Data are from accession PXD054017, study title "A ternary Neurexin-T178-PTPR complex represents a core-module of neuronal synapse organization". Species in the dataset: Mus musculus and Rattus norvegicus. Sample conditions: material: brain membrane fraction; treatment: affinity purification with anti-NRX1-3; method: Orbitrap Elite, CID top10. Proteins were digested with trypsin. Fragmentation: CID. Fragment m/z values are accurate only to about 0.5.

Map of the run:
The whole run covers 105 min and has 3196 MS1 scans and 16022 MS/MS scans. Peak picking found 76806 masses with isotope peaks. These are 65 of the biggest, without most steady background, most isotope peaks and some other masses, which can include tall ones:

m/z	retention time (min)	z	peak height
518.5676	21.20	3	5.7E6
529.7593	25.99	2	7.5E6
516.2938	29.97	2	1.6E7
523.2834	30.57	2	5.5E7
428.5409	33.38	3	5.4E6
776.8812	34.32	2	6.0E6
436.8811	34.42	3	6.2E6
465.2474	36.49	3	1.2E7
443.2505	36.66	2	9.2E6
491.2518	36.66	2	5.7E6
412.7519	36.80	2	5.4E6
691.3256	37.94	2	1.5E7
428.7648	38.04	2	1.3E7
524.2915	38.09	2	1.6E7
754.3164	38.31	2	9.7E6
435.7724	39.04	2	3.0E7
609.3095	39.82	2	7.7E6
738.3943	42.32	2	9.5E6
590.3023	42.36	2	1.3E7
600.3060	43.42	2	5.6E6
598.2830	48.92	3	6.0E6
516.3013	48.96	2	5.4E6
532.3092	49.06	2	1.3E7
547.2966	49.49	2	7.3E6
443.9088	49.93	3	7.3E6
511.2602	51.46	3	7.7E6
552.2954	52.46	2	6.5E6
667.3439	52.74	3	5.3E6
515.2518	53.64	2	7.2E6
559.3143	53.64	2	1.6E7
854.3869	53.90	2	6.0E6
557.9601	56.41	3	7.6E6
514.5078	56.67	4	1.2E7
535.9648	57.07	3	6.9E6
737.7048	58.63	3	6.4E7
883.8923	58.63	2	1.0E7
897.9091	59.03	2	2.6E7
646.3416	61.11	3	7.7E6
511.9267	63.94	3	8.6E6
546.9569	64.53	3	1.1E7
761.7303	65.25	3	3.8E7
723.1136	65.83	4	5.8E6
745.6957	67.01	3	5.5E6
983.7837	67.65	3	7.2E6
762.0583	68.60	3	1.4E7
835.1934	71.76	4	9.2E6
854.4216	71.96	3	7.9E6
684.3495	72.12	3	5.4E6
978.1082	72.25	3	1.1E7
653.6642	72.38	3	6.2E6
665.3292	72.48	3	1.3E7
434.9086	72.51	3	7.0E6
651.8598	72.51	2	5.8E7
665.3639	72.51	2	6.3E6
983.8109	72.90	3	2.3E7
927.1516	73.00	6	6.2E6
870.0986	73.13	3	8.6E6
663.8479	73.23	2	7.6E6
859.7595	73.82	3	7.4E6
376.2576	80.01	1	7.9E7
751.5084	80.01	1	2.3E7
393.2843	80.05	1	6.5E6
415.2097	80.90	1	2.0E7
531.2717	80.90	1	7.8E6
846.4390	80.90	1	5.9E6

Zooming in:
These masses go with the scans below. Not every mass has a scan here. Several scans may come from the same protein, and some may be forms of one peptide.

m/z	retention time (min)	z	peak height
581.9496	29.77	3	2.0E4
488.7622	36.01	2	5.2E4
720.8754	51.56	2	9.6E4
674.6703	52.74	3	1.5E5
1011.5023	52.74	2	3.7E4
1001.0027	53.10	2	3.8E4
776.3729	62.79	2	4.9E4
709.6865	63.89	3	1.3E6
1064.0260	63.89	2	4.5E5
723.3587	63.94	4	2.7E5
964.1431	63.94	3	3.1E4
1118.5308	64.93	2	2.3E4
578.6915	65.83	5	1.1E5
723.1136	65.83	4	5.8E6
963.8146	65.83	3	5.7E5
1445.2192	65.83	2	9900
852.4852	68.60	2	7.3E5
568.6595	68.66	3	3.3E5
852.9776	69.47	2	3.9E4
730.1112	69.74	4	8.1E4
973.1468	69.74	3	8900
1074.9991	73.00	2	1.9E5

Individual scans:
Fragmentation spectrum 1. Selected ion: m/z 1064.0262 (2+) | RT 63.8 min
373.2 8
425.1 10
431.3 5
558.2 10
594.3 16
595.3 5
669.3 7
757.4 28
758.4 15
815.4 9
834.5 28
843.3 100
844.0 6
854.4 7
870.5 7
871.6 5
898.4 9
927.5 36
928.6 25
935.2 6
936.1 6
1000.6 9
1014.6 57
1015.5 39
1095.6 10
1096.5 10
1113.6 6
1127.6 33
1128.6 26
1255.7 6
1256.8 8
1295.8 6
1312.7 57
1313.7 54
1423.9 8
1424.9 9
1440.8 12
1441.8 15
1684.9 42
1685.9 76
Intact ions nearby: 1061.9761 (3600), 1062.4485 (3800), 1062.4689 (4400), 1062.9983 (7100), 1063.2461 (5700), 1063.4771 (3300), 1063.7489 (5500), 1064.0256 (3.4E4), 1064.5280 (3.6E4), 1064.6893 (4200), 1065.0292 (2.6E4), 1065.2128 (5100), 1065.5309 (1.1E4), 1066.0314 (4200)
Peptide: EQGQPFQGQLSGLYYNGLK
Estimated probability: 99%
Peak labels:
425.1 → b4-H2O
431.3 → y4
594.3 → y5
595.3 → y5 isotope
669.3 → b6-H2O
757.4 → y6
758.4 → y6 isotope
815.4 → b7
843.3 → y15^2+
854.4 → b8-H2O
870.5 → y7
927.5 → y8
928.6 → y8 isotope
1000.6 → b9
1014.6 → y9
1015.5 → y9 isotope
1095.6 → b10-H2O
1113.6 → b10
1127.6 → y10
1128.6 → y10 isotope
1255.7 → y11
1295.8 → y12-NH3
1312.7 → y12
1313.7 → y12 isotope
1440.8 → y13
1684.9 → y15

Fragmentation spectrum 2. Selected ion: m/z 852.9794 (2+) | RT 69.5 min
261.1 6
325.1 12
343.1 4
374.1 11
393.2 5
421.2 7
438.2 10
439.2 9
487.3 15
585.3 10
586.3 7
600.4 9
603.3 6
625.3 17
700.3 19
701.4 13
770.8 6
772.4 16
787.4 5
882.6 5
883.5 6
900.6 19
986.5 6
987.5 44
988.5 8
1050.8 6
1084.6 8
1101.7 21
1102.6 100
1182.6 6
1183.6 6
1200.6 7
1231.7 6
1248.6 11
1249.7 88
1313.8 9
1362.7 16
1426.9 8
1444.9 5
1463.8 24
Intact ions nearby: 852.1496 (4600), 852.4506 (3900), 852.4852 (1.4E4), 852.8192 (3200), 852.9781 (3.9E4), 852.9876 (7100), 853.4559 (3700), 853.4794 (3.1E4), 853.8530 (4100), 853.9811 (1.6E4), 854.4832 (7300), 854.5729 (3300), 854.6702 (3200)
Peptide: QLTIFN(+0.98)SQATIIIGGK
Estimated probability: 85%
Runners-up: QLTIFNSQ(+0.98)ATIIIGGK, 5%
The peaks do not settle the modification site.
Peak labels, assuming the first:
261.1 → y3
325.1 → b3-H2O
343.1 → b3
374.1 → y4
438.2 → b4-H2O
487.3 → y5
585.3 → b5-H2O
600.4 → y6
603.3 → b5
625.3 → y12^2+
700.3 → b6-H2O
701.4 → y7
772.4 → y8
787.4 → b7-H2O
882.6 → y9-H2O
883.5 → y9-NH3
900.6 → y9
986.5 → b9-H2O
987.5 → y10
988.5 → y10 isotope
1084.6 → y11-H2O
1102.6 → y11
1200.6 → b11-H2O
1231.7 → y12-H2O
1249.7 → y12
1313.8 → b12-H2O
1362.7 → y13
1426.9 → b13-H2O
1444.9 → b13
1463.8 → y14

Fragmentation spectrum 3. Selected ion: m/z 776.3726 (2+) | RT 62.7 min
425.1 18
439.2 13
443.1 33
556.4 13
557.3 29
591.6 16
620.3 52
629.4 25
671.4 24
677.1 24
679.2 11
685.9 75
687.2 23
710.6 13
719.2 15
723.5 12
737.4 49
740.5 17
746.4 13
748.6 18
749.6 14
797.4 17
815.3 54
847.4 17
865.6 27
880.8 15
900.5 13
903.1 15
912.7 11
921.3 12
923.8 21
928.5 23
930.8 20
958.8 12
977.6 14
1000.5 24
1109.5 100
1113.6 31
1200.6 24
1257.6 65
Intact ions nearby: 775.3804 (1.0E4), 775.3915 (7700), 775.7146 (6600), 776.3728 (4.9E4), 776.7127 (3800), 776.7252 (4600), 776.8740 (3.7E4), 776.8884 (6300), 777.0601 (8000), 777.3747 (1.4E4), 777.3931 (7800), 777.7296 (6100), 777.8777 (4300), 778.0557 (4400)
Against scan 1, this peptide measures about 575.31 Da lighter. Shared peaks include that scan's b7, b9 and b10. Moved by the same mass: scan 1's y9 to 439.2 (y4 here), y12 to 737.4 (y7 here), y13 to 865.6 (y8 here), y15 to 1109.5 (y10 here).
Peptide: EQGQPFQGQLSGLY
Estimated probability: 99%
Peak labels:
425.1 → b4-H2O
439.2 → y4
443.1 → b4
687.2 → b6
737.4 → y7
797.4 → b7-H2O
815.3 → b7
847.4 → y8-H2O
865.6 → y8
1000.5 → b9
1109.5 → y10
1113.6 → b10
1200.6 → b11
1257.6 → b12

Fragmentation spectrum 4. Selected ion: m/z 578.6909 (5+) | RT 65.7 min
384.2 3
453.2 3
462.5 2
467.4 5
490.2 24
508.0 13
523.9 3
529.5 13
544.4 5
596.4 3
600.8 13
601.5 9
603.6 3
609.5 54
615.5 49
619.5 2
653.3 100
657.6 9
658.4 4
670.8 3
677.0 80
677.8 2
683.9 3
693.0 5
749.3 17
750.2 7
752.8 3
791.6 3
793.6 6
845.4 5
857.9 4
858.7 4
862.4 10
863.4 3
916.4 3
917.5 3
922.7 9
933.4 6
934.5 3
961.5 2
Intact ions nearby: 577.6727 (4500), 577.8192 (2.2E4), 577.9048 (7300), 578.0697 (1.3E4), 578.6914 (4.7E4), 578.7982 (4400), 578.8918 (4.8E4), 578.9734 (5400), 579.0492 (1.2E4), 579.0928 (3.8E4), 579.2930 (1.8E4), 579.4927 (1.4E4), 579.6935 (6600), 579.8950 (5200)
Peptide: FNVGTDDIAIEESNAIINDGKYHVVR
Estimated probability: 99%
Peak labels:
529.5 → y14^3+
600.8 → y10^2+
609.5 → y16-H2O^3+
615.5 → y16^3+
653.3 → y17^3+
657.6 → y11^2+
677.0 → y18^3+
749.3 → b7
793.6 → y14^2+
857.9 → y15^2+
862.4 → b8
863.4 → b8 isotope
916.4 → b9-NH3
922.7 → y16^2+
933.4 → b9
934.5 → b9 isotope

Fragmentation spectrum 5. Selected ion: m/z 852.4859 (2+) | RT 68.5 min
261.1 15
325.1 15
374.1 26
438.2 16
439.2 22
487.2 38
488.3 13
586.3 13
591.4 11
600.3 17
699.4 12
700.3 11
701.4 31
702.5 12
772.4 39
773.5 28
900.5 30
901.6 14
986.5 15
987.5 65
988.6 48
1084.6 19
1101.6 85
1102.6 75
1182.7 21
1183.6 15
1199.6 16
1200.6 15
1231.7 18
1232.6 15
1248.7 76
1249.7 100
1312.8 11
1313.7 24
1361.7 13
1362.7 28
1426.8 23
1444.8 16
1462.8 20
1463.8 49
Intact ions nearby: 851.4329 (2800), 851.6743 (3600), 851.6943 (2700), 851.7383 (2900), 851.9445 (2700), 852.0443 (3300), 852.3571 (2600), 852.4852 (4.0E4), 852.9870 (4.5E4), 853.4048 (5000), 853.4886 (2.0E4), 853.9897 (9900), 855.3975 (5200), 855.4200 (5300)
Compared with scan 2, the neutral mass is about 0.99 Da lighter. The peaks in common include that scan's y3, y4, y5, y6, y7, y8, y9 and y10.
Peptide: QLTIFNSQATIIIGGK
Estimated probability: 99%
Peak labels:
261.1 → y3
325.1 → b3-H2O
374.1 → y4
438.2 → b4-H2O
439.2 → b4-NH3
487.2 → y5
488.3 → y5 isotope
586.3 → b5-NH3
600.3 → y6
699.4 → b6-H2O
701.4 → y7
702.5 → y7 isotope
772.4 → y8
900.5 → y9
901.6 → y9 isotope
986.5 → b9-NH3
987.5 → y10
988.6 → y10 isotope
1084.6 → y11-NH3
1101.6 → y11
1102.6 → y11 isotope
1199.6 → b11-H2O
1231.7 → y12-NH3
1232.6 → y12-NH3 isotope
1248.7 → y12
1313.7 → b12-NH3
1361.7 → y13
1426.8 → b13-NH3
1444.8 → y14-H2O
1462.8 → y14

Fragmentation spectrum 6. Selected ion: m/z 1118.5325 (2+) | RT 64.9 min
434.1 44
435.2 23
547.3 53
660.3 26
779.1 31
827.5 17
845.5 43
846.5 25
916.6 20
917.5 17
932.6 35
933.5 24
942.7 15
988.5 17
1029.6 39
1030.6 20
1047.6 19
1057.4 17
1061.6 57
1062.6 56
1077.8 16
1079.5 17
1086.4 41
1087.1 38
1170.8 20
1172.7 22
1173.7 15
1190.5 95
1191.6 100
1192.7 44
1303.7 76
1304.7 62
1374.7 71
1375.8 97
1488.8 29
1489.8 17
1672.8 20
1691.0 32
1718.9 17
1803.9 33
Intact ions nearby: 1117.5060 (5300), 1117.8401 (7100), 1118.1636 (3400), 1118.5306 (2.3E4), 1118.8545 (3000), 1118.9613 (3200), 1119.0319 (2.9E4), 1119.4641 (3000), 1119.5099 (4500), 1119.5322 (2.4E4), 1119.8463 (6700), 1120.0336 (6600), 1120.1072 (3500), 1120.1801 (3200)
Peptide: FNVGTDDIAIEESNAIIN(+0.98)DGK
Estimated probability: 70%
Runners-up: FNVGTDDIAIEESN(+0.98)AIINDGK, 5%
The peaks do not settle the modification site.
Peak labels, assuming the first:
434.1 → y4
547.3 → y5
660.3 → y6
827.5 → y8-H2O
845.5 → y8
846.5 → y8 isotope
916.6 → b9-NH3
932.6 → y9
1061.6 → y10
1172.7 → y11-H2O
1173.7 → y11-H2O isotope
1190.5 → y11
1303.7 → y12
1374.7 → y13
1488.8 → b14-NH3
1489.8 → b14-NH3 isotope
1672.8 → b16-NH3

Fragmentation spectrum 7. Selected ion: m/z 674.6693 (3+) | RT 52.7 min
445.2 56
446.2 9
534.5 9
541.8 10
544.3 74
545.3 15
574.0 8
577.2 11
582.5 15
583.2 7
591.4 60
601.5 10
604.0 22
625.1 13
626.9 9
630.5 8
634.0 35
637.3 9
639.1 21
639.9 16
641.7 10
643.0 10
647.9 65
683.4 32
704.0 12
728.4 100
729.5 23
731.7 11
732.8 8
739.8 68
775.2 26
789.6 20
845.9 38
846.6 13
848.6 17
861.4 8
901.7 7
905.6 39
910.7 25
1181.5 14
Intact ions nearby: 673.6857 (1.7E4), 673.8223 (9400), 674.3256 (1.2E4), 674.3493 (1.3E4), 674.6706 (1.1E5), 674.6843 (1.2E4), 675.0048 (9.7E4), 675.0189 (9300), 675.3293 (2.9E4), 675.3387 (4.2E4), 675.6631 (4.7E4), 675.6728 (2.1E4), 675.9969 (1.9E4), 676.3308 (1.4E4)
Peptide: VLNM(+15.99)AAENDANIAIVGNVR with a sodium ion in place of a proton (+21.982 Da); the site is not settled
Estimated probability: 90%
Peak labels:
445.2 → y4
446.2 → y4 isotope
534.5 → b10^2+
544.3 → y5
574.0 → y11-NH3^2+
582.5 → y11^2+ or b11-H2O^2+
591.4 → b11^2+
630.5 → y12-H2O^2+
647.9 → b12^2+
683.4 → b13^2+
704.0 → y13^2+
728.4 → y7
729.5 → y7 isotope
739.8 → b14^2+ or y14^2+
775.2 → y15^2+
789.6 → b15^2+
848.6 → y16^2+
905.6 → y17^2+
1181.5 → b11

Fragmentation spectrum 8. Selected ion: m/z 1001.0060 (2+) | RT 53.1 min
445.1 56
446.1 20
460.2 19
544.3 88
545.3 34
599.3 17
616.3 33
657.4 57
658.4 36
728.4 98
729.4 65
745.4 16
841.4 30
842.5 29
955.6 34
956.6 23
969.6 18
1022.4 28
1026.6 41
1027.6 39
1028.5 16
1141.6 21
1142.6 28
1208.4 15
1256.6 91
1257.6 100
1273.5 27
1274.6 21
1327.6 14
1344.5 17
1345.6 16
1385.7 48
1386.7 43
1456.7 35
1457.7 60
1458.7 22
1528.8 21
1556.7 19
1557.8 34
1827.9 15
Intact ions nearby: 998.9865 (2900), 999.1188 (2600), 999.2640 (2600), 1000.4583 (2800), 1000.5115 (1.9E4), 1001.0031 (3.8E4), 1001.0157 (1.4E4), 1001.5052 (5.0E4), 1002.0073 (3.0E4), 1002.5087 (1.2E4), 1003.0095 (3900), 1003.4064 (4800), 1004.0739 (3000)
Compared with scan 7, this peptide measures about 20.99 Da lighter. Shared peaks include that scan's y4, y5 and y7.
Peptide: VLNM(+15.99)AAEN(+0.98)DANIAIVGNVR
Estimated probability: 65%
Runners-up: VLNM(+15.99)AAENDAN(+0.98)IAIVGNVR, 30%
The peaks do not settle the modification site.
Peak labels, assuming the first:
445.1 → y4
544.3 → y5
599.3 → b6-NH3
616.3 → b6
657.4 → y6
728.4 → y7
745.4 → b7
841.4 → y8
955.6 → y9
956.6 → y9 isotope
1026.6 → y10
1141.6 → y11
1256.6 → y12
1273.5 → b12
1274.6 → b12 isotope
1327.6 → b13-NH3
1344.5 → b13
1345.6 → b13 isotope
1385.7 → y13
1386.7 → y13 isotope
1456.7 → y14
1457.7 → b14
1458.7 → b14 isotope
1528.8 → a15
1556.7 → b15

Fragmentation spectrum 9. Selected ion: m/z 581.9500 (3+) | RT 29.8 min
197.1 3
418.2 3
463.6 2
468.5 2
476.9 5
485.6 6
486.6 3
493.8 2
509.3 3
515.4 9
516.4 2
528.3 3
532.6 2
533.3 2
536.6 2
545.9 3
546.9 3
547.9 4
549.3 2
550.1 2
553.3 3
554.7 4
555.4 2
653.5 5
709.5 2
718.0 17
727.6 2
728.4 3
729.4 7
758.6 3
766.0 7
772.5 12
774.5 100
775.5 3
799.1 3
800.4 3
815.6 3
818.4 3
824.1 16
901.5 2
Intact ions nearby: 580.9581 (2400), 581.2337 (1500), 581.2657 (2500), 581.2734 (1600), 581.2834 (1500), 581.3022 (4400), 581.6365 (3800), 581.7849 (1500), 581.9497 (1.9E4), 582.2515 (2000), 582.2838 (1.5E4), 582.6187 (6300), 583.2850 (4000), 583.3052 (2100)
Peptide: PVIERYPAGNNDNER
Estimated probability: 99%
Peak labels:
197.1 → b2
418.2 → y3
515.4 → y4-H2O
516.4 → y4-H2O isotope
533.3 → y4
549.3 → b10^2+
653.5 → y11^2+
718.0 → y12^2+
758.6 → b6
774.5 → y13^2+
818.4 → y7
824.1 → y14^2+

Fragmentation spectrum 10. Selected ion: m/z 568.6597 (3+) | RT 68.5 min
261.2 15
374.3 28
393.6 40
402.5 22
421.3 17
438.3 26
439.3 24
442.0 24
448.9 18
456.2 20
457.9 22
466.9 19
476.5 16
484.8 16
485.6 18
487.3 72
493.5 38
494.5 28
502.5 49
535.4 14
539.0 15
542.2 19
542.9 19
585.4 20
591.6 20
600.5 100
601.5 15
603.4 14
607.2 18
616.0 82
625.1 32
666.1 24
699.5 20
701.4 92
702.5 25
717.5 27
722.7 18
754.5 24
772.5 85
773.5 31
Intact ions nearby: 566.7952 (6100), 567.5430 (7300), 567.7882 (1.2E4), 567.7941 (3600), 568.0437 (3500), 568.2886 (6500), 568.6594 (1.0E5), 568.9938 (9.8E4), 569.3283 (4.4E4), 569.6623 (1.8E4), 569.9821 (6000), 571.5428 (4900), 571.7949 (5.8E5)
The same neutral mass as scan 5, at another charge and at about the same time. Shared peaks include that scan's y3, y4, y5, y6, y7 and y8.
Peptide: QLTIFNSQATIIIGGK
Estimated probability: 99%
Peak labels:
261.2 → y3
374.3 → y4
456.2 → b4
457.9 → b8-H2O^2+
466.9 → b8^2+
487.3 → y5
493.5 → b9-H2O^2+
502.5 → b9^2+
585.4 → b5-H2O
600.5 → y6
601.5 → y6 isotope
603.4 → b5
625.1 → y12^2+
666.1 → b12^2+
701.4 → y7
702.5 → y7 isotope
717.5 → b6
722.7 → b13^2+
772.5 → y8
773.5 → y8 isotope

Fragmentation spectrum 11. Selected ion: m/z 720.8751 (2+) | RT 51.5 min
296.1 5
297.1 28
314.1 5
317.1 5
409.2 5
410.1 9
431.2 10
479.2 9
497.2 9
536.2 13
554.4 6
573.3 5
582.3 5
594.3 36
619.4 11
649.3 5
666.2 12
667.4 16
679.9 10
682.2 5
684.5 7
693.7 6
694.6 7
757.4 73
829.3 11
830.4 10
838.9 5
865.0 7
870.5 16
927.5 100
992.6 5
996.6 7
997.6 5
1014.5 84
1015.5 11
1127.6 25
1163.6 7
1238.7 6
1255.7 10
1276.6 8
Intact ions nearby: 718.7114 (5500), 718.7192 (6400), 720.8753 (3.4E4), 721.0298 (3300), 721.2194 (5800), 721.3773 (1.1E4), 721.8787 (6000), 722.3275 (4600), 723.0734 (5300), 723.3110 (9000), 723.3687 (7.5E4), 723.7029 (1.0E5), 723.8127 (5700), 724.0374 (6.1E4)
Compared with scan 1, the neutral mass is about 686.30 Da lighter. Recurring here: that scan's y4, y5, y6, y7, y8, y9, y10 and y11. Shifted by that mass: that scan's b9 to 314.1 (b3 here).
Peptide: QGQLSGLYYNGLK
Estimated probability: 99%
Peak labels:
296.1 → b3-H2O
297.1 → b3-NH3
314.1 → b3
317.1 → y3
409.2 → b4-H2O
410.1 → b4-NH3
431.2 → y4
497.2 → b5-NH3
554.4 → b6-NH3
594.3 → y5
619.4 → y11-H2O^2+
667.4 → b7-NH3
684.5 → b7
757.4 → y6
829.3 → b8-H2O
870.5 → y7
927.5 → y8
992.6 → b9-H2O
996.6 → y9-H2O
1014.5 → y9
1015.5 → y9 isotope
1127.6 → y10
1163.6 → b11-H2O
1238.7 → y11-NH3
1255.7 → y11
1276.6 → b12-H2O

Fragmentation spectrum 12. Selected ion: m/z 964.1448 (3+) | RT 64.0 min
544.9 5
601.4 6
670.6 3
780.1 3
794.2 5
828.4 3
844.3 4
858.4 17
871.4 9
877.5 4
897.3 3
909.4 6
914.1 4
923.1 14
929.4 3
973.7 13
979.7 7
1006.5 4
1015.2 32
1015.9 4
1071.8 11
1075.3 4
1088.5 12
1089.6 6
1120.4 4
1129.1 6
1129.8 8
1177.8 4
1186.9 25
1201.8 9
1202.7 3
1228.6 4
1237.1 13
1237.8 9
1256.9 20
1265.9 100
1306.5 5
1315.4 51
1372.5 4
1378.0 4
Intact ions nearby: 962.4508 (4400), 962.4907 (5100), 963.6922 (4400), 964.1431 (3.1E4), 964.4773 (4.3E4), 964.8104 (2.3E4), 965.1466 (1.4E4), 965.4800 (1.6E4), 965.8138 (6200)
Peptide: FNVGTDDIAIEESNAIIN(+0.98)DGKYHVVR
Estimated probability: 90%
Peak labels:
544.9 → y9^2+
601.4 → y10^2+
780.1 → b15-H2O^2+
794.2 → y14^2+
858.4 → y7 or y15^2+
871.4 → y24-H2O^3+
914.1 → y16-H2O^2+
923.1 → y16^2+
973.7 → y8
979.7 → y17^2+
1015.2 → y18^2+
1071.8 → y19^2+
1088.5 → y9
1089.6 → y9 isotope
1129.1 → y20^2+
1186.9 → y21^2+
1201.8 → y10
1202.7 → y10 isotope
1237.1 → y22^2+
1256.9 → y23-H2O^2+
1265.9 → y23^2+
1315.4 → y24^2+
1372.5 → y25^2+

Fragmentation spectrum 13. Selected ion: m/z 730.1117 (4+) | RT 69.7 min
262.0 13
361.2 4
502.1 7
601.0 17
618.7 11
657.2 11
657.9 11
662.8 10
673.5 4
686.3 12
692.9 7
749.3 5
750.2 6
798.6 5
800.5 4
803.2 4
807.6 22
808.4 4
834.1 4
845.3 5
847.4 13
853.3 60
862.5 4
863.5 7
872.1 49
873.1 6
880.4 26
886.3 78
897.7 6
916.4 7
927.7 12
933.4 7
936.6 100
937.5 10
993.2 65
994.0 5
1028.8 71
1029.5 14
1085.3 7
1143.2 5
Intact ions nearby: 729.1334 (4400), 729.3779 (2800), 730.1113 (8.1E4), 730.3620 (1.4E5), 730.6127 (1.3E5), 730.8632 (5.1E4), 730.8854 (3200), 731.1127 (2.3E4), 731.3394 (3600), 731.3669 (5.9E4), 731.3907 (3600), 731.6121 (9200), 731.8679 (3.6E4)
Against scan 4, this peptide measures about 28.00 Da heavier. Shared peaks include that scan's b7, b8, b9 and y10^2+. Shifted by that mass, divided by the ion's charge: that scan's y14^2+ to 807.6, y15^2+ to 872.1, y16^2+ to 936.6, y17^3+ to 662.8, y18^3+ to 686.3.
Peptide: FNVGTDDIAIEES(+27.99)NAIINDGKYHVVR
Estimated probability: 85%
Peak labels:
262.0 → b2
361.2 → b3
601.0 → y10^2+
662.8 → y17^3+
673.5 → y5
686.3 → y18^3+
692.9 → y12^2+
749.3 → b7
750.2 → y13^2+
798.6 → y14-H2O^2+
800.5 → y21^3+
803.2 → b15^2+
807.6 → y14^2+
845.3 → b8-NH3
853.3 → y23^3+
862.5 → b8
872.1 → y15^2+
886.3 → y24^3+
927.7 → y16-H2O^2+
933.4 → b9
936.6 → y16^2+
993.2 → y17^2+
1028.8 → y18^2+
1085.3 → y19^2+

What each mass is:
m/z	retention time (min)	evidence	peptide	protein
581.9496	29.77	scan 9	PVIERYPAGNNDNER	Nrxn1
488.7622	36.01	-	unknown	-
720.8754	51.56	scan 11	QGQLSGLYYNGLK	Nrxn1
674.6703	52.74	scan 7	VLNM(+15.99)AAENDANIAIVGNVR plus a sodium ion in place of a proton (+21.982 Da), site not determined	Nrxn1
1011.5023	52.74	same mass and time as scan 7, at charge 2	VLNM(+15.99)AAENDANIAIVGNVR, carrying a sodium ion in place of a proton (+21.982 Da) at an undetermined site	Nrxn1
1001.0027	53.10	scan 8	VLNM(+15.99)AAEN(+0.98)DANIAIVGNVR (site uncertain)	Nrxn1
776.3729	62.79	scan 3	EQGQPFQGQLSGLY	Nrxn1
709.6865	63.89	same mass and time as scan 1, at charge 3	EQGQPFQGQLSGLYYNGLK	Nrxn1
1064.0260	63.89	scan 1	EQGQPFQGQLSGLYYNGLK	Nrxn1
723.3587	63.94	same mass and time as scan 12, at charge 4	FNVGTDDIAIEESNAIIN(+0.98)DGKYHVVR	Nrxn1
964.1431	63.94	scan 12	FNVGTDDIAIEESNAIIN(+0.98)DGKYHVVR	Nrxn1
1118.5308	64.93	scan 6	FNVGTDDIAIEESNAIIN(+0.98)DGK (uncertain)	Nrxn1, if the peptide is right
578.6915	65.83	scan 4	FNVGTDDIAIEESNAIINDGKYHVVR	Nrxn1
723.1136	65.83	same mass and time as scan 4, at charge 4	FNVGTDDIAIEESNAIINDGKYHVVR	Nrxn1
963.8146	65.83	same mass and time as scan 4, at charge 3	FNVGTDDIAIEESNAIINDGKYHVVR	Nrxn1
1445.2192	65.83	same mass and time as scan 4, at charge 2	FNVGTDDIAIEESNAIINDGKYHVVR	Nrxn1
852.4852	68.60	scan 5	QLTIFNSQATIIIGGK	Nrxn1
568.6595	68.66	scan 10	QLTIFNSQATIIIGGK	Nrxn1
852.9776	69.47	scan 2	QLTIFN(+0.98)SQATIIIGGK (site uncertain)	Nrxn1
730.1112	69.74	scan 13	FNVGTDDIAIEES(+27.99)NAIINDGKYHVVR	Nrxn1
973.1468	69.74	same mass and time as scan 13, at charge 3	FNVGTDDIAIEES(+27.99)NAIINDGKYHVVR	Nrxn1
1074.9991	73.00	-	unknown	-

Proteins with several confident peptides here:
- Scans 1, 2, 3, 4, 5, 7, 8, 9, 10, 11, 12 and 13: 7 peptides of Neurexin-1 (Nrxn1, Q9CS84). These scans cover residues 1198-1223, 1239-1253 and 1279-1332 of its 1514 residues. Scan 6 may belong here too.